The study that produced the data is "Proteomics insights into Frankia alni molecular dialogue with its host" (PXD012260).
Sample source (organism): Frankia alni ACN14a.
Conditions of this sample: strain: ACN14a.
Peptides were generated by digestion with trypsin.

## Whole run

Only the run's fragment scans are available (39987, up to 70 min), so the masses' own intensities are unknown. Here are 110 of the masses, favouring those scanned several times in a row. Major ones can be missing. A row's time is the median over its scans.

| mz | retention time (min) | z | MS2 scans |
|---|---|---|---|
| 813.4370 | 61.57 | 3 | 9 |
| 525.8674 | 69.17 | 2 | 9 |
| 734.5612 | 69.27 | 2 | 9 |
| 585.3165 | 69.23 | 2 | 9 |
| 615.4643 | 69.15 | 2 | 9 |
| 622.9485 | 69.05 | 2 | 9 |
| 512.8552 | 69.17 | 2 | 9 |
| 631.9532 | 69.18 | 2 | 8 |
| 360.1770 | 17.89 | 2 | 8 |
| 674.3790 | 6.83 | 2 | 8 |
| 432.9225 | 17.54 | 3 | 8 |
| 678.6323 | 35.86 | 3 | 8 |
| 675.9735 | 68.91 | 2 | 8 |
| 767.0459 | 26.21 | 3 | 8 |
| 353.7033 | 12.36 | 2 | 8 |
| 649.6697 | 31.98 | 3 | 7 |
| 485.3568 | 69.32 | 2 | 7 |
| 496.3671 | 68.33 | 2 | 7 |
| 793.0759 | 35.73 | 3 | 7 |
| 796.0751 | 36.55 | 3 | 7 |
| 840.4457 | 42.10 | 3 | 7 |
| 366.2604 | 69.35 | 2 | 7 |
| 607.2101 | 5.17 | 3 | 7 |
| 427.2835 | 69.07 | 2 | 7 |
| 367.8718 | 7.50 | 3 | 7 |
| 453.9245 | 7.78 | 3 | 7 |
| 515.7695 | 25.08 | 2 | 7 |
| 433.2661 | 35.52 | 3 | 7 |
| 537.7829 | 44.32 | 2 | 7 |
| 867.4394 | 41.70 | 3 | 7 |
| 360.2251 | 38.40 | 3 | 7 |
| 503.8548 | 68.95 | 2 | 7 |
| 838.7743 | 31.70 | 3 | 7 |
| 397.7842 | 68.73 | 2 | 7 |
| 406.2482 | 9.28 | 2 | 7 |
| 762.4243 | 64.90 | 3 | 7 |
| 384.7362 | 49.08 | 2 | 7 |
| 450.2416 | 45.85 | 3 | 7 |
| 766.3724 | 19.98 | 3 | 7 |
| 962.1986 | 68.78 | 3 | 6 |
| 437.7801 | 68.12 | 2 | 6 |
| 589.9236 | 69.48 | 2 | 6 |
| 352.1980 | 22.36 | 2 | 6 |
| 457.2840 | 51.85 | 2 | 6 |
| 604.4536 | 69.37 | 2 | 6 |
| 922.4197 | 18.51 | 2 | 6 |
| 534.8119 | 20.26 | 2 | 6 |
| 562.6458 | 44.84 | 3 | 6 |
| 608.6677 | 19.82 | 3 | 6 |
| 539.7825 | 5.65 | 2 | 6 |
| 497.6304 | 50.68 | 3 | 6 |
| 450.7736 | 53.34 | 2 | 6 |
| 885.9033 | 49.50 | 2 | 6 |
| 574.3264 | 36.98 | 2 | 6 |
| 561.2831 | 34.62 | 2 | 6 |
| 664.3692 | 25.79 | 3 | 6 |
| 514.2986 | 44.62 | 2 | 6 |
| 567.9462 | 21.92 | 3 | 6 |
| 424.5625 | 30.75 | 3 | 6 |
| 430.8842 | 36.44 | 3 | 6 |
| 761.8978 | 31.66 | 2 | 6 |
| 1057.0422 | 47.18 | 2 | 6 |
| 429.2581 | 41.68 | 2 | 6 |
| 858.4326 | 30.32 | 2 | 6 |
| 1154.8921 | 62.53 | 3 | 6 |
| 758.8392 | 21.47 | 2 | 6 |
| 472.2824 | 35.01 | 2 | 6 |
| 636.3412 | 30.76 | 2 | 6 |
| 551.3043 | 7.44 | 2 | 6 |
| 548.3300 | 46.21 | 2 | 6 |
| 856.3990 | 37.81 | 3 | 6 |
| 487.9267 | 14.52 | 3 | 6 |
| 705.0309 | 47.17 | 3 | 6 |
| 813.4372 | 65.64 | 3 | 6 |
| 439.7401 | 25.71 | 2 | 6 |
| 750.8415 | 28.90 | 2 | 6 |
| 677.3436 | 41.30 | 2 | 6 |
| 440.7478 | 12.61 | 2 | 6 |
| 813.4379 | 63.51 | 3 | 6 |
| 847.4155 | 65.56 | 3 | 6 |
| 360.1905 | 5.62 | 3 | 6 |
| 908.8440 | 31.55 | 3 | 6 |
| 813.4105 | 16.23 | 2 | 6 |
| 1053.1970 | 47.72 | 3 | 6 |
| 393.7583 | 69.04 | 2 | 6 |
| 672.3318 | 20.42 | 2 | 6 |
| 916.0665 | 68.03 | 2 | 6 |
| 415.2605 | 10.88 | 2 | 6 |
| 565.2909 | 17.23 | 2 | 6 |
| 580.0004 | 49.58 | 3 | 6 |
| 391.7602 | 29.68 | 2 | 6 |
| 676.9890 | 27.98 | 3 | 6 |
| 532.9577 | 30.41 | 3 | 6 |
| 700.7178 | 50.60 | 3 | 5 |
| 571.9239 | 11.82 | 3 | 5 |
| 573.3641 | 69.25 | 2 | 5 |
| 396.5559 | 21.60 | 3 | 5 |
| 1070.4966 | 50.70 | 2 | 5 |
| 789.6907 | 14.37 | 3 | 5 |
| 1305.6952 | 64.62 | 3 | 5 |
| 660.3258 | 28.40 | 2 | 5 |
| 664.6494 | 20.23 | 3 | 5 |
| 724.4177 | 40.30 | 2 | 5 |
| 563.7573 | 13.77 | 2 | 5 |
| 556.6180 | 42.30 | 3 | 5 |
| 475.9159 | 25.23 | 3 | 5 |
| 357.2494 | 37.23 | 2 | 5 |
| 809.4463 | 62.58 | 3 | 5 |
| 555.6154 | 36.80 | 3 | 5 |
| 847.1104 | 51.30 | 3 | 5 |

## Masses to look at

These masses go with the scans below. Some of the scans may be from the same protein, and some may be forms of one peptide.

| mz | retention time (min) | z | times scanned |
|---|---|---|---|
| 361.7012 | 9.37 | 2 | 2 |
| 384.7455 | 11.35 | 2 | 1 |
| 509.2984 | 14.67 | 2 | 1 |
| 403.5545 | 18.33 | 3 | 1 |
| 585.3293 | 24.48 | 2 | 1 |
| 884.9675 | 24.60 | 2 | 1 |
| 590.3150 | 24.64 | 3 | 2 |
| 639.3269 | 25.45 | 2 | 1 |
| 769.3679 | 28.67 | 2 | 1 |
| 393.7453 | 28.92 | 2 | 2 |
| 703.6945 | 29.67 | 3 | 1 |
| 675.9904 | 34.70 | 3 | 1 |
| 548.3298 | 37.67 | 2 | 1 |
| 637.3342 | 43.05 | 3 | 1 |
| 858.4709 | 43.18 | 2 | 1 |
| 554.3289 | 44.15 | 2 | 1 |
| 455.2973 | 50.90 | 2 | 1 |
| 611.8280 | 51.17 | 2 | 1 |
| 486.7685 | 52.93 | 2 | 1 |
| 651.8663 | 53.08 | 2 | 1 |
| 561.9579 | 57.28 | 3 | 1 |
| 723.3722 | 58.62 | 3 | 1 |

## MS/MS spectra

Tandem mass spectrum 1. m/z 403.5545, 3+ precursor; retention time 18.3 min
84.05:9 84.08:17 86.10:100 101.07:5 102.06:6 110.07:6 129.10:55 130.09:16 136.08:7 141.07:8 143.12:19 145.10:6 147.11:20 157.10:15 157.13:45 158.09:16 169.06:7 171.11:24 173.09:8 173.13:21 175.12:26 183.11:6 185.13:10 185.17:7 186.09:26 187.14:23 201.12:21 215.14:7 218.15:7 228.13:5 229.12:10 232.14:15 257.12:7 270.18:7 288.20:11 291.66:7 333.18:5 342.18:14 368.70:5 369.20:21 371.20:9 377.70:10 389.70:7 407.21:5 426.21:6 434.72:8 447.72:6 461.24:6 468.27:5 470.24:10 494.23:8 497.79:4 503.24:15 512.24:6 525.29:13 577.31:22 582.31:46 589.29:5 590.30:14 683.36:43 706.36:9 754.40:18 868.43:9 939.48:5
Top candidate: LGVANATGGVHGR (confident, 99%)
Source protein: Branched-chain amino acid ABC transport system, solute-binding protein (FRAAL4068, Q0RIF9)
Assigned peaks:
* 86.10 = immonium L/I
* 110.07 = immonium H
* 129.10 = internal GV-CO
* 143.12 = a2+
* 145.10 = internal AT-CO
* 157.10 = internal GV
* 158.09 = y1-NH3+
* 171.11 = b2+
* 173.09 = internal AT
* 175.12 = y1+
* 186.09 = internal AN
* 228.13 = internal GVA
* 232.14 = y2+
* 257.12 = internal ANA
* 270.18 = b3+
* 291.66 = y6++
* 333.18 = y7-H2O++
* 342.18 = y7++
* 368.70 = y8-H2O++
* 369.20 = y3+
* 377.70 = y8++
* 426.21 = y9-NH3++
* 434.72 = y9++
* 461.24 = y10-H2O++
* 468.27 = y4+
* 470.24 = y10++
* 525.29 = y5+
* 582.31 = y6+
* 683.36 = y7+
* 754.40 = y8+
* 868.43 = y9+
* 939.48 = y10+

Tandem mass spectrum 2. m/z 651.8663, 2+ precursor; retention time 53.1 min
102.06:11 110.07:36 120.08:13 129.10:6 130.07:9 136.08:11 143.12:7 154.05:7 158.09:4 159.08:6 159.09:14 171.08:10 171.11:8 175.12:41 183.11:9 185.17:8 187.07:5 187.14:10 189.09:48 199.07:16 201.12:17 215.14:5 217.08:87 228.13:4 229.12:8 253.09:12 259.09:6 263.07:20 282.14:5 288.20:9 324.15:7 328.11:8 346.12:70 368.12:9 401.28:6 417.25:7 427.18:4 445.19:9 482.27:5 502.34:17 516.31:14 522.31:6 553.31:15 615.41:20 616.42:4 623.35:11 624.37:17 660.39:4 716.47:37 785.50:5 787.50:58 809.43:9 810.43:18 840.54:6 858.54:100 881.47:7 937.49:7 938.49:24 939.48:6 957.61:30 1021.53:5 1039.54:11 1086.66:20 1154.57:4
Top candidate: SEEVAATLTLLR (confident, 99%)
Source protein: ABC transporter ATP-binding protein (FRAAL3529, Q0RJY8)
Assigned peaks:
* 102.06 = immonium E
* 143.12 = internal VA-CO
* 158.09 = y1-NH3+
* 171.11 = internal VA
* 175.12 = y1+
* 187.14 = internal TL-CO
* 189.09 = a2+
* 199.07 = b2-H2O+
* 201.12 = internal EV-CO
* 215.14 = internal TL
* 217.08 = b2+
* 229.12 = internal EV
* 259.09 = internal EE
* 288.20 = y2+
* 328.11 = b3-H2O+
* 346.12 = b3+
* 401.28 = y3+
* 427.18 = b4-H2O+
* 445.19 = b4+
* 502.34 = y4+
* 716.47 = y6+
* 787.50 = y7+
* 840.54 = y8-H2O+
* 858.54 = y8+
* 957.61 = y9+
* 1086.66 = y10+

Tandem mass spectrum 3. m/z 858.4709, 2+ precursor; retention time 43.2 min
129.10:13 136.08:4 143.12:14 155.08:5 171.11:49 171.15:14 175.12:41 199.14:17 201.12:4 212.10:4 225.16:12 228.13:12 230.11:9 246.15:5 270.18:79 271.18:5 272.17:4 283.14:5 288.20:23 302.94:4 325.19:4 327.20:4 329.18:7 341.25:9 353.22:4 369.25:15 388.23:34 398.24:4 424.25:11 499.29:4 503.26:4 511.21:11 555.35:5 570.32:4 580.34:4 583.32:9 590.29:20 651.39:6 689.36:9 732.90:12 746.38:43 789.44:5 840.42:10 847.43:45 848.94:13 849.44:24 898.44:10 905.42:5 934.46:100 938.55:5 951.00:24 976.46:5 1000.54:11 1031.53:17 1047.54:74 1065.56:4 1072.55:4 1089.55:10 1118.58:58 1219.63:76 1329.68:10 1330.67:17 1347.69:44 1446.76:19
Top candidate: AVVVQTALSTGVSDAAAR (confident, 99%)
Source protein: Branched-chain amino acid ABC transport system, solute-binding protein (FRAAL4068, Q0RIF9)
Assigned peaks:
* 143.12 = a2+
* 171.11 = b2+
* 171.15 = internal VV-CO
* 175.12 = y1+
* 199.14 = internal VV
* 201.12 = internal LS
* 212.10 = internal QT-H2O
* 228.13 = internal VQ
* 230.11 = internal QT
* 246.15 = y2+
* 270.18 = b3+
* 327.20 = internal VVQ
* 329.18 = internal VQT
* 341.25 = a4+
* 369.25 = b4+
* 388.23 = y4+
* 503.26 = y5+
* 580.34 = b6-H2O+
* 590.29 = y6+
* 651.39 = b7-H2O+
* 689.36 = y7+
* 746.38 = y8+
* 847.43 = y9+
* 934.46 = y10+
* 1047.54 = y11+
* 1118.58 = y12+
* 1219.63 = y13+
* 1329.68 = y14-H2O+
* 1330.67 = y14-NH3+
* 1347.69 = y14+
* 1446.76 = y15+

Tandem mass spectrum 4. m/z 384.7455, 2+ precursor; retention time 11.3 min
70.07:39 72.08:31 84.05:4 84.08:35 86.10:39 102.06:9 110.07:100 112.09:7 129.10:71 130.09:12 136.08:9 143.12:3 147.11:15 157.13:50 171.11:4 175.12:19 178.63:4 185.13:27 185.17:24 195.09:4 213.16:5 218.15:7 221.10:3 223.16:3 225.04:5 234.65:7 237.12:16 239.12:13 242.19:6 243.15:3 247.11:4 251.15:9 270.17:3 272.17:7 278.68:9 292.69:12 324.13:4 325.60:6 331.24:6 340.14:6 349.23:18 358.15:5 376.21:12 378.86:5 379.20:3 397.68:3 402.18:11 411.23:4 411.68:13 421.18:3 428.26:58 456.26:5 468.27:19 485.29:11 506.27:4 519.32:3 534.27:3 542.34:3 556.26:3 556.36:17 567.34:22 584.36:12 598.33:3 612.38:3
Top candidate: ALVGRPR (fairly confident, 95%)
Source protein: ABC transporter ATP-binding protein (FRAAL3529, Q0RJY8)
Assigned peaks:
* 70.07 = immonium P
* 72.08 = immonium V
* 86.10 = immonium L/I
* 112.09 = immonium R-NH3
* 157.13 = a2+
* 175.12 = y1+
* 185.13 = b2+
* 243.15 = y4++
* 272.17 = y2+
* 292.69 = y5++
* 349.23 = y6++
* 468.27 = y4-NH3+
* 485.29 = y4+
* 567.34 = y5-NH3+
* 584.36 = y5+

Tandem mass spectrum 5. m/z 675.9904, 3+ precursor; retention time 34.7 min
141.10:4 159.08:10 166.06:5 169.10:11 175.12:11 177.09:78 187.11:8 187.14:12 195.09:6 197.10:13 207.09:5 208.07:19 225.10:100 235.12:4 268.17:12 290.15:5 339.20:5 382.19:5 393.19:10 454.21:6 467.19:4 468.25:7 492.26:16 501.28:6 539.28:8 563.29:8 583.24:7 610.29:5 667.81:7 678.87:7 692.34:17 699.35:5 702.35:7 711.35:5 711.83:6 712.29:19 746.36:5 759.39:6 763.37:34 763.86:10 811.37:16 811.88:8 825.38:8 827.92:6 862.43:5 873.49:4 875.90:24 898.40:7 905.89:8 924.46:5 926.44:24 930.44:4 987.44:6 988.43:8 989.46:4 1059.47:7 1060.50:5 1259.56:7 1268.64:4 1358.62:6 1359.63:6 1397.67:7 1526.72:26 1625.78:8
Top candidate: SHPAVAEAYLGSTHAEEVSA (confident, 99%)
Source protein: ABC transporter ATP-binding protein (FRAAL3529, Q0RJY8)
Assigned peaks:
* 141.10 = internal PA-CO
* 159.08 = y2-H2O+
* 169.10 = internal PA
* 177.09 = y2+
* 187.11 = internal VS
* 197.10 = a2+
* 207.09 = b2-H2O+
* 225.10 = b2+
* 235.12 = internal HP
* 268.17 = internal PAV
* 339.20 = internal PAVA
* 382.19 = b8++
* 393.19 = b4+
* 492.26 = b5+
* 539.28 = internal PAVAEA
* 563.29 = b6+
* 692.34 = b7+
* 702.35 = b14-H2O++
* 763.37 = b8+
* 825.38 = y8-H2O+
* 875.90 = b17++
* 926.44 = b9+
* 987.44 = y10+

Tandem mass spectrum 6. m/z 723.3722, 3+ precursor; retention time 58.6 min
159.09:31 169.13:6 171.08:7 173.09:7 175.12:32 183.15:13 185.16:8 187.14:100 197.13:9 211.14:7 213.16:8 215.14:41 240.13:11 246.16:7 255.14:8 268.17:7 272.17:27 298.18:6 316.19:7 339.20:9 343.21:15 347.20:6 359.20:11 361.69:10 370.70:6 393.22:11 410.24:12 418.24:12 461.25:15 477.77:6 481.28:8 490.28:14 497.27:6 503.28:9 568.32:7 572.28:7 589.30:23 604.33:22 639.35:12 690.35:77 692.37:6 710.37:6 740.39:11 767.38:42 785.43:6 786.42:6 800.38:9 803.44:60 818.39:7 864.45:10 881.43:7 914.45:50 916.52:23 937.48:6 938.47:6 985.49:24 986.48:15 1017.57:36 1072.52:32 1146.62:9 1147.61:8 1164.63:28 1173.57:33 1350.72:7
Top candidate: AAPLGAASAATITSAFYNFAPR (fairly confident, 90%)
Source protein: Conserved hypothetical alanine-rich protein (FRAAL0034, Q0RUM2)
Assigned peaks:
* 175.12 = y1+
* 240.13 = b3+
* 255.14 = y2-NH3+
* 268.17 = internal PLG
* 272.17 = y2+
* 339.20 = internal APLG
* 343.21 = y3+
* 410.24 = b5+
* 481.28 = b6+
* 490.28 = y4+
* 497.27 = internal PLGAAS
* 639.35 = b8+
* 692.37 = b9-H2O+
* 767.38 = y6+
* 914.45 = y7+
* 985.49 = y8+
* 1072.52 = y9+
* 1173.57 = y10+
Further peaks fit a co-eluting peptide: TITATDNTWFTLLTQNTAR [z=3] - b2+ 215.14, y2+ 246.16, b3+ 316.19, y3+ 347.20, y4+ 461.25, y5+ 589.30, y6+ 690.35, y7+ 803.44, b8+ 818.39, y8+ 916.52, y9+ 1017.57, y10+ 1164.63, y11+ 1350.72

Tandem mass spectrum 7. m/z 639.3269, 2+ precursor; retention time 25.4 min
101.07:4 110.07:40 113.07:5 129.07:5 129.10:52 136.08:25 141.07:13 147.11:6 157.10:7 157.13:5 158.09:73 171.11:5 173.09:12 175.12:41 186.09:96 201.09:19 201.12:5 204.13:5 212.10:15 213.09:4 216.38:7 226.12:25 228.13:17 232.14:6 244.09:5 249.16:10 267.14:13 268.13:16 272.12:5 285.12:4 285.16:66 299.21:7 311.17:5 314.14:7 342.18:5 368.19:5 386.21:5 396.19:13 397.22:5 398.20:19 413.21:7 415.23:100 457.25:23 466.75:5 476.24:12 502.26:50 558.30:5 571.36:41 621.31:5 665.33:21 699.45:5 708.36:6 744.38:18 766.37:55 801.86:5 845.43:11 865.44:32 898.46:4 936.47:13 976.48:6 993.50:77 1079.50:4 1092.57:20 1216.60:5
Top candidate: NAVGAVTYSPNGK (confident, 99%)
Source protein: Novel STAND NTPase 1 domain-containing protein (FRAAL1339, Q0RR24)
Assigned peaks:
* 129.10 = y1-H2O+
* 136.08 = immonium Y
* 147.11 = y1+
* 157.10 = internal VG
* 158.09 = a2+
* 171.11 = internal AV
* 186.09 = b2+
* 201.12 = internal VT
* 204.13 = y2+
* 212.10 = internal PN
* 228.13 = internal AVG
* 267.14 = b3-H2O+
* 268.13 = b3-NH3+
* 285.16 = b3+
* 342.18 = b4+
* 396.19 = b5-NH3+
* 397.22 = y4-H2O+
* 398.20 = y4-NH3+
* 413.21 = b5+
* 415.23 = y4+
* 502.26 = y5+
* 665.33 = y6+
* 766.37 = y7+
* 865.44 = y8+
* 936.47 = y9+
* 993.50 = y10+
* 1092.57 = y11+
Further peaks fit a co-eluting peptide: AGDSTTWTPQGR [z=2] - b2+ 129.07, y1+ 175.12, y2+ 232.14, b3+ 244.09, y4+ 457.25, y5+ 558.30, y6+ 744.38, y7+ 845.43

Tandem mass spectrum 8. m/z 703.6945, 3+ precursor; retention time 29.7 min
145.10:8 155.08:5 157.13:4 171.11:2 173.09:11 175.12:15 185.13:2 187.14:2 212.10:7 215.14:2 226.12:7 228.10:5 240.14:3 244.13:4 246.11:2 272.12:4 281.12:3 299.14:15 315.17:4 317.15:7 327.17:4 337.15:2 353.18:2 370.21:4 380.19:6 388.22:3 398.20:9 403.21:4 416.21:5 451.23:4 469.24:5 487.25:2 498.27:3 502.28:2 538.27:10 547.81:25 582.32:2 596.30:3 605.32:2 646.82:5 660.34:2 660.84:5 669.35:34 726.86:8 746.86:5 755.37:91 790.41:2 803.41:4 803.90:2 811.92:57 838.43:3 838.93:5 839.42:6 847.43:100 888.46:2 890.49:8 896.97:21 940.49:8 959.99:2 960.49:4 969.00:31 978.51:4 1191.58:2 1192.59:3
Top candidate: ATGSVALGDQDVSTLRPHER (confident, 99%)
Source protein: ABC transporter ATP-binding protein (FRAAL3529, Q0RJY8)
Assigned peaks:
* 145.10 = a2+
* 155.08 = b2-H2O+
* 157.13 = internal AL-CO
* 171.11 = internal VA
* 173.09 = b2+
* 175.12 = y1+
* 185.13 = internal AL
* 187.14 = internal TL-CO
* 212.10 = b3-H2O+
* 215.14 = internal TL
* 226.12 = internal GSV-H2O
* 228.10 = internal TGS-H2O
* 244.13 = internal GSV
* 246.11 = internal TGS
* 299.14 = b4-H2O+
* 315.17 = internal GSVA
* 317.15 = b4+
* 388.22 = a5+
* 398.20 = b5-H2O+
* 416.21 = b5+
* 469.24 = b6-H2O+
* 487.25 = b6+
* 498.27 = y8++
* 538.27 = y4+
* 547.81 = y9++
* 582.32 = b7-H2O+
* 605.32 = y10++
* 660.34 = y11-H2O++
* 660.84 = y11-NH3++
* 669.35 = y11++
* 726.86 = y12++
* 746.86 = y13-NH3++
* 755.37 = y13++
* 811.92 = y14++
* 838.43 = y15-H2O++
* 838.93 = y15-NH3++
* 839.42 = y15-NH3++ isotope
* 847.43 = y15++
* 888.46 = y16-NH3++
* 890.49 = y7-H2O+
* 896.97 = y16++
* 940.49 = y17++
* 959.99 = y18-H2O++
* 960.49 = y18-NH3++
* 969.00 = y18++
* 978.51 = y8-NH3+

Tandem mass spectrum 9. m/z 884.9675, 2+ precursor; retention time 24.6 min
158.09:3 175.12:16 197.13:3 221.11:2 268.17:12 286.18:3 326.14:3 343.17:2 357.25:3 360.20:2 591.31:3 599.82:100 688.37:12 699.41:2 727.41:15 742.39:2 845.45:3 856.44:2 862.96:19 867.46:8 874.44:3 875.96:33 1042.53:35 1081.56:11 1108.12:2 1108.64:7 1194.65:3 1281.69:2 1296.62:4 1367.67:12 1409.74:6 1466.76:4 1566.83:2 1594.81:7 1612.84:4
Top candidate: LTAVADRPAGELSQGQR (confident, 99%)
Source protein: ABC transporter ATP-binding protein (FRAAL3529, Q0RJY8)
Assigned peaks:
* 158.09 = y1-NH3+
* 175.12 = y1+
* 197.13 = b2-H2O+
* 268.17 = b3-H2O+
* 286.18 = b3+
* 360.20 = y3+
* 591.31 = y11-NH3++
* 599.82 = y11++
* 688.37 = y6+
* 699.41 = a7+
* 727.41 = b7+
* 742.39 = y14++
* 874.44 = y8+
* 875.96 = p-H2O++
* 1042.53 = y10+
* 1081.56 = b11+
* 1194.65 = b12+
* 1281.69 = b13+
* 1296.62 = y12-NH3+
* 1367.67 = y13-NH3+
* 1409.74 = b14+
* 1466.76 = b15+
* 1566.83 = a16+
* 1594.81 = b16+

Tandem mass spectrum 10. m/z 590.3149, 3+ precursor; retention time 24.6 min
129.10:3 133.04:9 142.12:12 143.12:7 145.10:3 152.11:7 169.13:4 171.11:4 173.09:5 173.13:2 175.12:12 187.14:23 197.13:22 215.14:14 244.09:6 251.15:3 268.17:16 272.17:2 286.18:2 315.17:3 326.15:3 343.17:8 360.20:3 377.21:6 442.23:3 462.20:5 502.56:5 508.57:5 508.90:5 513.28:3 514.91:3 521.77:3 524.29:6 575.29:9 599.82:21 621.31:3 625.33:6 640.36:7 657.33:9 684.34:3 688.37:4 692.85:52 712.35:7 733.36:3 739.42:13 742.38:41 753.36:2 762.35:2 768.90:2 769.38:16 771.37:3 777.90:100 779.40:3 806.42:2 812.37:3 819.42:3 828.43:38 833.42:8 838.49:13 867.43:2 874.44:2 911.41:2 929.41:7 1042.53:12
The same neutral mass as scan 9, at another charge and at about the same time. The peaks in common include scan 9's b3+, y1+, y3+, y6+, y8+, y10+, y11++ and y14++.
Top candidate: LTAVADRPAGELSQGQR (confident, 99%)
Source protein: ABC transporter ATP-binding protein (FRAAL3529, Q0RJY8)
Assigned peaks:
* 143.12 = internal AV-CO
* 145.10 = internal TA-CO
* 171.11 = internal AV
* 173.09 = internal TA
* 175.12 = y1+
* 187.14 = a2+
* 197.13 = b2-H2O+
* 215.14 = b2+
* 268.17 = b3-H2O+
* 286.18 = b3+
* 360.20 = y3+
* 521.77 = y10++
* 575.29 = y5+
* 599.82 = y11++
* 657.33 = y12++
* 684.34 = y13-NH3++
* 688.37 = y6+
* 692.85 = y13++
* 742.38 = y14++
* 768.90 = y15-H2O++
* 769.38 = y15-NH3++
* 777.90 = y15++
* 819.42 = y16-H2O++
* 828.43 = y16++
* 874.44 = y8+
* 1042.53 = y10+

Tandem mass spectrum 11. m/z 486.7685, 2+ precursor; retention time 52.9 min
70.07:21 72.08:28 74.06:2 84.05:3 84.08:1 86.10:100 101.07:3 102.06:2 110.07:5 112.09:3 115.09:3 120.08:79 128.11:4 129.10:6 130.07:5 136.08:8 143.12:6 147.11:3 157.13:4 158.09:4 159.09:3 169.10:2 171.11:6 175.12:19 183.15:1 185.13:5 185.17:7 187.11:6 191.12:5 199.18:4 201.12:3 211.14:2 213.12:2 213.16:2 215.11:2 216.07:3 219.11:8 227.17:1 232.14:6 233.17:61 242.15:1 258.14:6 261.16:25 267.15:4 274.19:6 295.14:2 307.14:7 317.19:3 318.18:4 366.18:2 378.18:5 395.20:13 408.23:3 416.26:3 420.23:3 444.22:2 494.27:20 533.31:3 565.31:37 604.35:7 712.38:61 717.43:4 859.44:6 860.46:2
Top candidate: LFFAVYGR (confident, 99%)
Source protein: Regulatory protein (FRAAL0421, Q0RTK2)
Assigned peaks:
* 72.08 = immonium V
* 86.10 = immonium L/I
* 112.09 = immonium R-NH3
* 120.08 = immonium F
* 136.08 = immonium Y
* 143.12 = internal AV-CO
* 158.09 = y1-NH3+
* 171.11 = internal AV
* 175.12 = y1+
* 191.12 = internal FA-CO
* 215.11 = y2-NH3+
* 219.11 = internal FA
* 232.14 = y2+
* 233.17 = a2+
* 261.16 = b2+
* 267.15 = internal FF-CO
* 295.14 = internal FF
* 318.18 = internal FAV
* 366.18 = internal FFA
* 378.18 = y3-NH3+
* 395.20 = y3+
* 408.23 = b3+
* 494.27 = y4+
* 565.31 = y5+
* 712.38 = y6+

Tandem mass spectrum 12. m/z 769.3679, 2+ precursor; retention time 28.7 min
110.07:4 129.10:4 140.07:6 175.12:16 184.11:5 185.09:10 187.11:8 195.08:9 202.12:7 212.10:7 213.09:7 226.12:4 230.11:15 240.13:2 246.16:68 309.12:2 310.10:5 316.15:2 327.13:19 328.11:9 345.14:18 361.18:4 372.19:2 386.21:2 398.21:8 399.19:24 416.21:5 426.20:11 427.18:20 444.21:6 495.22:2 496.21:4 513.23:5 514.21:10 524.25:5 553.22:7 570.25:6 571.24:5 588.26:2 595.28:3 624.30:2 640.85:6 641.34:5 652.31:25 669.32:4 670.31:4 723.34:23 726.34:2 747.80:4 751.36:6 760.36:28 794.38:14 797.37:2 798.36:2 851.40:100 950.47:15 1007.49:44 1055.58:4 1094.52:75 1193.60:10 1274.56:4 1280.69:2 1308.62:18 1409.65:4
Top candidate: QTDVSGVGAAGAYDAR (confident, 99%)
Source protein: Conserved hypothetical alanine-rich protein (FRAAL0034, Q0RUM2)
Assigned peaks:
* 175.12 = y1+
* 187.11 = internal VS
* 202.12 = a2+
* 212.10 = b2-H2O+
* 213.09 = b2-NH3+
* 230.11 = b2+
* 246.16 = y2+
* 316.15 = internal TDV
* 327.13 = b3-H2O+
* 328.11 = b3-NH3+
* 345.14 = b3+
* 361.18 = y3+
* 416.21 = a4+
* 427.18 = b4-NH3+
* 444.21 = b4+
* 513.23 = b5-H2O+
* 514.21 = b5-NH3+
* 524.25 = y4+
* 570.25 = b6-H2O+
* 571.24 = b6-NH3+
* 588.26 = b6+
* 652.31 = y6+
* 669.32 = b7-H2O+
* 670.31 = b7-NH3+
* 723.34 = y7+
* 726.34 = b8-H2O+
* 760.36 = p-H2O++
* 794.38 = y8+
* 797.37 = b9-H2O+
* 798.36 = b9-NH3+
* 851.40 = y9+
* 950.47 = y10+
* 1007.49 = y11+
* 1094.52 = y12+
* 1193.60 = y13+
* 1274.56 = b14-H2O+
* 1308.62 = y14+

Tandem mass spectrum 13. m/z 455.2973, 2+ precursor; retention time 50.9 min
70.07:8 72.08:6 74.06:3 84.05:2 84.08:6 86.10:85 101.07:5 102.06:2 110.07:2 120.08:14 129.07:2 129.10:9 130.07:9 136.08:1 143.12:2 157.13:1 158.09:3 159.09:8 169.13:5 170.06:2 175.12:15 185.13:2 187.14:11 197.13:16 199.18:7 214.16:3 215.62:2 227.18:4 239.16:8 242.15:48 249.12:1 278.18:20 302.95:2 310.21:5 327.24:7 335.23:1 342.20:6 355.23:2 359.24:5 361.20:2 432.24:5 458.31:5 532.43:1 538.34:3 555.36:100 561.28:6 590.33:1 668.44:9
Top candidate: AGLLPVLAR (confident, 99%)
Source protein: Novel STAND NTPase 1 domain-containing protein (FRAAL1339, Q0RR24)
Assigned peaks:
* 70.07 = immonium P
* 72.08 = immonium V
* 86.10 = immonium L/I
* 101.07 = a2+
* 129.07 = b2+
* 157.13 = internal LA-CO
* 158.09 = y1-NH3+
* 169.13 = internal PV-CO
* 175.12 = y1+
* 185.13 = internal LA
* 197.13 = internal PV
* 199.18 = internal LL-CO
* 214.16 = a3+
* 227.18 = internal LL
* 242.15 = b3+
* 278.18 = y5++
* 310.21 = internal LPV
* 327.24 = a4+
* 355.23 = b4+
* 359.24 = y3+
* 458.31 = y4+
* 538.34 = y5-NH3+
* 555.36 = y5+
* 668.44 = y6+

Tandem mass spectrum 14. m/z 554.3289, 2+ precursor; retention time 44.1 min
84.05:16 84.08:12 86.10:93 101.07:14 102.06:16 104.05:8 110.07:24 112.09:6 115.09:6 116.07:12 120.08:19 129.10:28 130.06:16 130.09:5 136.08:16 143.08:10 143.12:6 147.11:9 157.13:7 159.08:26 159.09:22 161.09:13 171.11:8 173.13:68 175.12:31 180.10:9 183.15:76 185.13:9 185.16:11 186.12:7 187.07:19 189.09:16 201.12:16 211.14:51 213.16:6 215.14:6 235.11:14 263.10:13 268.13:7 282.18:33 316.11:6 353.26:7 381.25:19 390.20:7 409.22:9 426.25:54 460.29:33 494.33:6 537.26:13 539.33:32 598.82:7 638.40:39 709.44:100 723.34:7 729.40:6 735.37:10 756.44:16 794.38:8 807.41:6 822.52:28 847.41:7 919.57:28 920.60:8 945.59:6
Top candidate: STPLAVLPGPR (confident, 99%)
Source protein: Novel STAND NTPase 1 domain-containing protein (FRAAL1339, Q0RR24)
Assigned peaks:
* 86.10 = immonium L/I
* 112.09 = immonium R-NH3
* 161.09 = a2+
* 175.12 = y1+
* 189.09 = b2+
* 268.13 = b3-H2O+
* 282.18 = internal PLA
* 381.25 = internal PLAV
* 409.22 = y4-NH3+
* 426.25 = y4+
* 460.29 = y9++
* 494.33 = internal PLAVL
* 539.33 = y5+
* 638.40 = y6+
* 709.44 = y7+
* 822.52 = y8+
* 919.57 = y9+

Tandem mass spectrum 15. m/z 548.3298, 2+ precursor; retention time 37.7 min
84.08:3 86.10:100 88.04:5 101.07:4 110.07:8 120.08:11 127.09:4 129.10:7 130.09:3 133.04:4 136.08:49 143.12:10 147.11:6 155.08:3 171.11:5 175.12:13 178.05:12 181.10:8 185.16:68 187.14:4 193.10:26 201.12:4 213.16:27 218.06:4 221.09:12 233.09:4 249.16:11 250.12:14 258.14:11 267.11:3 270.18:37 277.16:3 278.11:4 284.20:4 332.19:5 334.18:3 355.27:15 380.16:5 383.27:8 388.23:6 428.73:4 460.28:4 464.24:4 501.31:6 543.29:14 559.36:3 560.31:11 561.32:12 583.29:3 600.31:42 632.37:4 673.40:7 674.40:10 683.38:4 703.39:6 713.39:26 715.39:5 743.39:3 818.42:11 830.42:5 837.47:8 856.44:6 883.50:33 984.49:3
Top candidate: IVGLIGPNGAGK (confident, 98%)
Source protein: ABC transporter ATP-binding protein (FRAAL3529, Q0RJY8)
Assigned peaks:
* 84.08 = immonium K-NH3
* 86.10 = immonium L/I
* 127.09 = internal GP-CO
* 129.10 = y1-H2O+
* 130.09 = y1-NH3+
* 143.12 = internal GL-CO
* 147.11 = y1+
* 155.08 = internal GP
* 171.11 = internal GL
* 185.16 = a2+
* 213.16 = b2+
* 258.14 = y3-NH3+
* 270.18 = b3+
* 284.20 = internal GLI
* 332.19 = y4+
* 355.27 = a4+
* 383.27 = b4+
* 543.29 = y6+
* 583.29 = y7-NH3+
* 600.31 = y7+
* 713.39 = y8+
* 883.50 = y10+

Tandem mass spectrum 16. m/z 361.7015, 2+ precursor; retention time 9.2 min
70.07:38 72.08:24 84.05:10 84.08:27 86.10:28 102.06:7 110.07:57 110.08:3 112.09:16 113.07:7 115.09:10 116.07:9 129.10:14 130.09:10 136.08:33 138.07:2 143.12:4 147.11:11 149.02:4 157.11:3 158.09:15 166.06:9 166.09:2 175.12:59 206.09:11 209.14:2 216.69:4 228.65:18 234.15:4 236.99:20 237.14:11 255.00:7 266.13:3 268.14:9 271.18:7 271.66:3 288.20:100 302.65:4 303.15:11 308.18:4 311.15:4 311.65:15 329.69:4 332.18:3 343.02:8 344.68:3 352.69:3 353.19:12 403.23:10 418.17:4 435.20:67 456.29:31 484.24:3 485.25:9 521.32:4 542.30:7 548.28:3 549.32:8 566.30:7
Top candidate: no peptide assigned

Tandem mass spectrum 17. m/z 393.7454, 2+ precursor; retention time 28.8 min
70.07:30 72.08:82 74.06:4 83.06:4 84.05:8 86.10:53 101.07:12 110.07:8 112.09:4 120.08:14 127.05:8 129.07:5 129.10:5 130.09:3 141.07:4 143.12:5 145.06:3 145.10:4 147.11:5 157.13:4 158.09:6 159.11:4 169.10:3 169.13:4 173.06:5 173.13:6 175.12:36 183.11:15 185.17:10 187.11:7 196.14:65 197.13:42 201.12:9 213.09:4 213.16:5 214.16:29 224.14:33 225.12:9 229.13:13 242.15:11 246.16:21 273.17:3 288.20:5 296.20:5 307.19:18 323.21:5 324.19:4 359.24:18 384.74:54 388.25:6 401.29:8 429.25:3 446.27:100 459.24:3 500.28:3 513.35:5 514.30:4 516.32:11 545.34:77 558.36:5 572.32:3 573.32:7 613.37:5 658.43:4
Top candidate: QLVSIAR (confident, 99%)
Source protein: ABC transporter ATP-binding protein (FRAAL3529, Q0RJY8)
Assigned peaks:
* 72.08 = immonium V
* 84.05 = immonium Q-NH3
* 86.10 = immonium L/I
* 101.07 = a1+
* 112.09 = immonium R-NH3
* 158.09 = y1-NH3+
* 159.11 = internal VS-CO
* 169.10 = internal VS-H2O
* 173.13 = internal SI-CO
* 175.12 = y1+
* 183.11 = internal SI-H2O
* 185.17 = internal LV-CO
* 187.11 = internal VS
* 201.12 = internal SI
* 213.16 = internal LV
* 214.16 = a2+
* 224.14 = b2-H2O+
* 225.12 = b2-NH3+
* 229.13 = y2-NH3+
* 242.15 = b2+
* 246.16 = y2+
* 273.17 = y5++
* 323.21 = b3-H2O+
* 324.19 = b3-NH3+
* 359.24 = y3+
* 384.74 = p-H2O++
* 429.25 = y4-NH3+
* 446.27 = y4+
* 545.34 = y5+
* 658.43 = y6+

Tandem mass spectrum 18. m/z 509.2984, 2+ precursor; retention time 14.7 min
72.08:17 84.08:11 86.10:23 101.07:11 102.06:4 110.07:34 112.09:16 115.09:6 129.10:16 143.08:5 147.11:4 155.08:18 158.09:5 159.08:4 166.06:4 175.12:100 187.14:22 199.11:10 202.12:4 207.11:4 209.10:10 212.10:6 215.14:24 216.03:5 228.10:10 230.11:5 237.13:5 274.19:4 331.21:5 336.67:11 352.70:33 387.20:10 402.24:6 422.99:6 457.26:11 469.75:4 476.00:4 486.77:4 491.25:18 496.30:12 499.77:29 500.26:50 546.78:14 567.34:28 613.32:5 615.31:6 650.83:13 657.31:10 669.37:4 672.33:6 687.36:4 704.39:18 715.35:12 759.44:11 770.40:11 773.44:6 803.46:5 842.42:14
Top candidate: TLVHAIAHR (fairly confident, 90%)
Source protein: DNA 3'-5' helicase (pcrA, Q0RD72)
Assigned peaks:
* 72.08 = immonium V
* 86.10 = immonium L/I
* 110.07 = immonium H
* 112.09 = immonium R-NH3
* 158.09 = y1-NH3+
* 175.12 = y1+
* 187.14 = a2+
* 209.10 = internal HA
* 215.14 = b2+
* 237.13 = internal VH
* 352.70 = y6++
* 402.24 = y7++
* 496.30 = y4+
* 567.34 = y5+
* 687.36 = y6-NH3+
* 704.39 = y6+
* 803.46 = y7+

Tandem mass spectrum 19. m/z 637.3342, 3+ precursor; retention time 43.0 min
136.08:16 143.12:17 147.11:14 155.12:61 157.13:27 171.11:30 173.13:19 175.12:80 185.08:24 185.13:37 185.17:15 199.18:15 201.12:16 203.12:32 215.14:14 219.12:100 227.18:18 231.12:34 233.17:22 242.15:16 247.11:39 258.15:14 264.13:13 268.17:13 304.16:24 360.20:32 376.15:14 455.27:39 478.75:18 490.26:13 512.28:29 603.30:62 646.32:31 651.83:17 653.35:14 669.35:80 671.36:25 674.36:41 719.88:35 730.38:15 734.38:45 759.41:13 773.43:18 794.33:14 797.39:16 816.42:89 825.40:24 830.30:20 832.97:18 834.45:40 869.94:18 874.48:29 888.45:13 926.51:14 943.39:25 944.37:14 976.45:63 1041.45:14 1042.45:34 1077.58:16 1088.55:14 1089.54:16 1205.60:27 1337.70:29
Top candidate: VAAAEPSVLDGLDPDQRR as its M+1 isotope (leaning, 75%); else something unlisted (doubtful, 25%)
Source protein: DNA 3'-5' helicase (pcrA, Q0RD72), if the peptide is right
Assigned peaks:
* 143.12 = a2+
* 171.11 = b2+
* 175.12 = y1+
* 242.15 = b3+
* 478.75 = y8++
* 653.35 = y5-H2O+
* 671.36 = y5+
* 734.38 = y13++
* 869.94 = y16++

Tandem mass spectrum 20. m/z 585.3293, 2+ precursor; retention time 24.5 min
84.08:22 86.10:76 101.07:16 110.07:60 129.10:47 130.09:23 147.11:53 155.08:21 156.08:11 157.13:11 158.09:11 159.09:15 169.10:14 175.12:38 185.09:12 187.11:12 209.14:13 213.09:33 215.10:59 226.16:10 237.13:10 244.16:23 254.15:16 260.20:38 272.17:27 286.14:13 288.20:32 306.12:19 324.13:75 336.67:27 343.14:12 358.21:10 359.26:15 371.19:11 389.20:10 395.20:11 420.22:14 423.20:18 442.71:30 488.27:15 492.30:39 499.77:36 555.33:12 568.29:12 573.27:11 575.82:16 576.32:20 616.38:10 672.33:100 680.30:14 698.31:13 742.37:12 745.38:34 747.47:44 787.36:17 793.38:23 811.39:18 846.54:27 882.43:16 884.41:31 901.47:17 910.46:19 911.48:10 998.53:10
Top candidate: ADHVSSTIVIK (confident, 99%)
Source protein: Coenzyme Q-binding protein COQ10 START domain-containing protein (FRAAL0171, Q0RU93)
Assigned peaks:
* 84.08 = immonium K-NH3
* 86.10 = immonium L/I
* 110.07 = immonium H
* 129.10 = y1-H2O+
* 130.09 = y1-NH3+
* 147.11 = y1+
* 260.20 = y2+
* 306.12 = b3-H2O+
* 324.13 = b3+
* 359.26 = y3+
* 389.20 = internal SSTI
* 395.20 = a4+
* 423.20 = b4+
* 492.30 = y9++
* 576.32 = p-H2O++
* 680.30 = b7-H2O+
* 698.31 = b7+
* 747.47 = y7+
* 793.38 = b8-H2O+
* 811.39 = b8+
* 846.54 = y8+
* 910.46 = b9+

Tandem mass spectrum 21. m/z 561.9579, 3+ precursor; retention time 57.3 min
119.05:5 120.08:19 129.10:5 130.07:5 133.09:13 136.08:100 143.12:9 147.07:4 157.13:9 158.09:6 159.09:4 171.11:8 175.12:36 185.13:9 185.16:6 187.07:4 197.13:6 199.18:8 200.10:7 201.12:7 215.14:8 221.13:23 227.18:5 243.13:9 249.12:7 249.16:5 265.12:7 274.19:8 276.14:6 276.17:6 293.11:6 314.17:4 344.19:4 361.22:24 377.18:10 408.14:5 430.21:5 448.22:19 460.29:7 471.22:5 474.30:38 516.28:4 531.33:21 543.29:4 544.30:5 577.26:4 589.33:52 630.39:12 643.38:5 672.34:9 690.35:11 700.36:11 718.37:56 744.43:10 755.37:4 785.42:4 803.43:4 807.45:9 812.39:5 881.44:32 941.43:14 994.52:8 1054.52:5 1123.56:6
Top candidate: TFQAIELYEDLSVR (confident, 99%)
Source protein: ABC transporter ATP-binding protein (FRAAL3529, Q0RJY8)
Assigned peaks:
* 120.08 = immonium F
* 136.08 = immonium Y
* 157.13 = internal AI-CO
* 158.09 = y1-NH3+
* 175.12 = y1+
* 185.13 = internal AI
* 200.10 = internal QA
* 201.12 = internal LS
* 215.14 = internal IE-CO
* 221.13 = a2+
* 243.13 = internal IE
* 249.12 = b2+
* 265.12 = internal YE-CO
* 274.19 = y2+
* 293.11 = internal YE
* 314.17 = internal AIE
* 344.19 = y3-NH3+
* 361.22 = y3+
* 377.18 = b3+
* 408.14 = internal YED
* 430.21 = b4-H2O+
* 448.22 = b4+
* 474.30 = y4+
* 543.29 = b5-H2O+
* 589.33 = y5+
* 672.34 = b6-H2O+
* 690.35 = b6+
* 700.36 = y6-H2O+
* 718.37 = y6+
* 785.42 = b7-H2O+
* 803.43 = b7+
* 881.44 = y7+
* 994.52 = y8+
* 1123.56 = y9+

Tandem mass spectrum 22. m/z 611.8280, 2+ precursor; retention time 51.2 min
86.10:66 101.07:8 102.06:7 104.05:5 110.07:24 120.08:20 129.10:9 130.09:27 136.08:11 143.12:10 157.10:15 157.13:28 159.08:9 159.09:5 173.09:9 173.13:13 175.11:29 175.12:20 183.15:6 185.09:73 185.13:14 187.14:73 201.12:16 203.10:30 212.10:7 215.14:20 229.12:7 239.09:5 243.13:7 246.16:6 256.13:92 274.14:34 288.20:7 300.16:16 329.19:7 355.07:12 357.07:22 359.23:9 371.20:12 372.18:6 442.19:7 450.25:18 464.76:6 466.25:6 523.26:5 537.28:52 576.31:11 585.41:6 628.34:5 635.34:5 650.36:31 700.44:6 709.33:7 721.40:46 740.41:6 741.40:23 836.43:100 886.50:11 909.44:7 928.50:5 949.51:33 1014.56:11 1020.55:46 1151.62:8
Top candidate: TTAIDAISGFAR (confident, 99%)
Source protein: ABC transporter ATP-binding protein (FRAAL3529, Q0RJY8)
Assigned peaks:
* 86.10 = immonium L/I
* 120.08 = immonium F
* 157.13 = internal AI-CO
* 173.09 = internal TA
* 173.13 = internal IS-CO
* 175.11 = a2+
* 175.12 = y1+
* 185.09 = b2-H2O+
* 185.13 = internal AI
* 201.12 = internal IS
* 203.10 = b2+
* 229.12 = internal ID
* 246.16 = y2+
* 256.13 = b3-H2O+
* 274.14 = b3+
* 300.16 = internal AID
* 450.25 = y4+
* 466.25 = y9-H2O++
* 537.28 = y5+
* 650.36 = y6+
* 721.40 = y7+
* 836.43 = y8+
* 949.51 = y9+
* 1020.55 = y10+
Further peaks fit a co-eluting peptide: TIEIEVHQADDLLIAR [z=3] - b2+ 215.14, y5+ 585.41, y8+ 886.50, y9+ 1014.56, y10+ 1151.62

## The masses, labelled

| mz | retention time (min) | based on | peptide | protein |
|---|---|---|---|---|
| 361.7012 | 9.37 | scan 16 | not assigned | - |
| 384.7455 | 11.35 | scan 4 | ALVGRPR | ABC transporter ATP-binding protein (Q0RJY8) |
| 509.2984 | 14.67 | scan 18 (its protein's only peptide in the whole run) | TLVHAIAHR | pcrA (rests on one peptide) |
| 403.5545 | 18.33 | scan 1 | LGVANATGGVHGR | Branched-chain amino acid ABC transport system, solute-binding protein (Q0RIF9) |
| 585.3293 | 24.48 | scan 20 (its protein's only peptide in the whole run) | ADHVSSTIVIK | Coenzyme Q-binding protein COQ10 START domain-containing protein (Q0RU93) (rests on one peptide) |
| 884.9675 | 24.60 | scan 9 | LTAVADRPAGELSQGQR | ABC transporter ATP-binding protein (Q0RJY8) |
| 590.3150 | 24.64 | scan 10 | LTAVADRPAGELSQGQR | ABC transporter ATP-binding protein (Q0RJY8) |
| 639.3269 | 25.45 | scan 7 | NAVGAVTYSPNGK | Novel STAND NTPase 1 domain-containing protein (Q0RR24) |
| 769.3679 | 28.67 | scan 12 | QTDVSGVGAAGAYDAR | Conserved hypothetical alanine-rich protein (Q0RUM2) |
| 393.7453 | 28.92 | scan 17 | QLVSIAR | ABC transporter ATP-binding protein (Q0RJY8) |
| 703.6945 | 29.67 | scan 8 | ATGSVALGDQDVSTLRPHER | ABC transporter ATP-binding protein (Q0RJY8) |
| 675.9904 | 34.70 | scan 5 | SHPAVAEAYLGSTHAEEVSA | ABC transporter ATP-binding protein (Q0RJY8) |
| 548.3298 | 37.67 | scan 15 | IVGLIGPNGAGK | ABC transporter ATP-binding protein (Q0RJY8) |
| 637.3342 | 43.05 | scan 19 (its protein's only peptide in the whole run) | VAAAEPSVLDGLDPDQRR as its M+1 isotope (uncertain) | pcrA, if the peptide is right (rests on one peptide) |
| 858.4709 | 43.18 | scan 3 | AVVVQTALSTGVSDAAAR | Branched-chain amino acid ABC transport system, solute-binding protein (Q0RIF9) |
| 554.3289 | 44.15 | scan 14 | STPLAVLPGPR | Novel STAND NTPase 1 domain-containing protein (Q0RR24) |
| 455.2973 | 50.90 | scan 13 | AGLLPVLAR | Novel STAND NTPase 1 domain-containing protein (Q0RR24) |
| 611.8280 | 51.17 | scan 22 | TTAIDAISGFAR | ABC transporter ATP-binding protein (Q0RJY8) |
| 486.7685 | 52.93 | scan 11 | LFFAVYGR | Regulatory protein (Q0RTK2) |
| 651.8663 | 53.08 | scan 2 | SEEVAATLTLLR | ABC transporter ATP-binding protein (Q0RJY8) |
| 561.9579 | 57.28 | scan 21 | TFQAIELYEDLSVR | ABC transporter ATP-binding protein (Q0RJY8) |
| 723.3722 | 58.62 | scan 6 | AAPLGAASAATITSAFYNFAPR | Conserved hypothetical alanine-rich protein (Q0RUM2) |

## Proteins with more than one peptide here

- Scans 1 and 3: 2 peptides of Branched-chain amino acid ABC transport system, solute-binding protein (FRAAL4068, Q0RIF9). These scans cover residues 33-45 and 139-156 of its 365 residues.
- Scans 2, 4, 5, 8, 9, 10, 15, 17, 21 and 22: 9 peptides of ABC transporter ATP-binding protein (FRAAL3529, Q0RJY8). These scans cover residues 715-758, 766-779, 800-842 and 911-930 of its 930 residues.
- Scans 6 and 12: 2 peptides of Conserved hypothetical alanine-rich protein (FRAAL0034, Q0RUM2). These scans cover residues 6-21 and 61-82 of its 326 residues.
- Scans 7, 13 and 14: 3 peptides of Novel STAND NTPase 1 domain-containing protein (FRAAL1339, Q0RR24). These scans cover residues 157-165, 667-679 and 701-711 of its 1350 residues.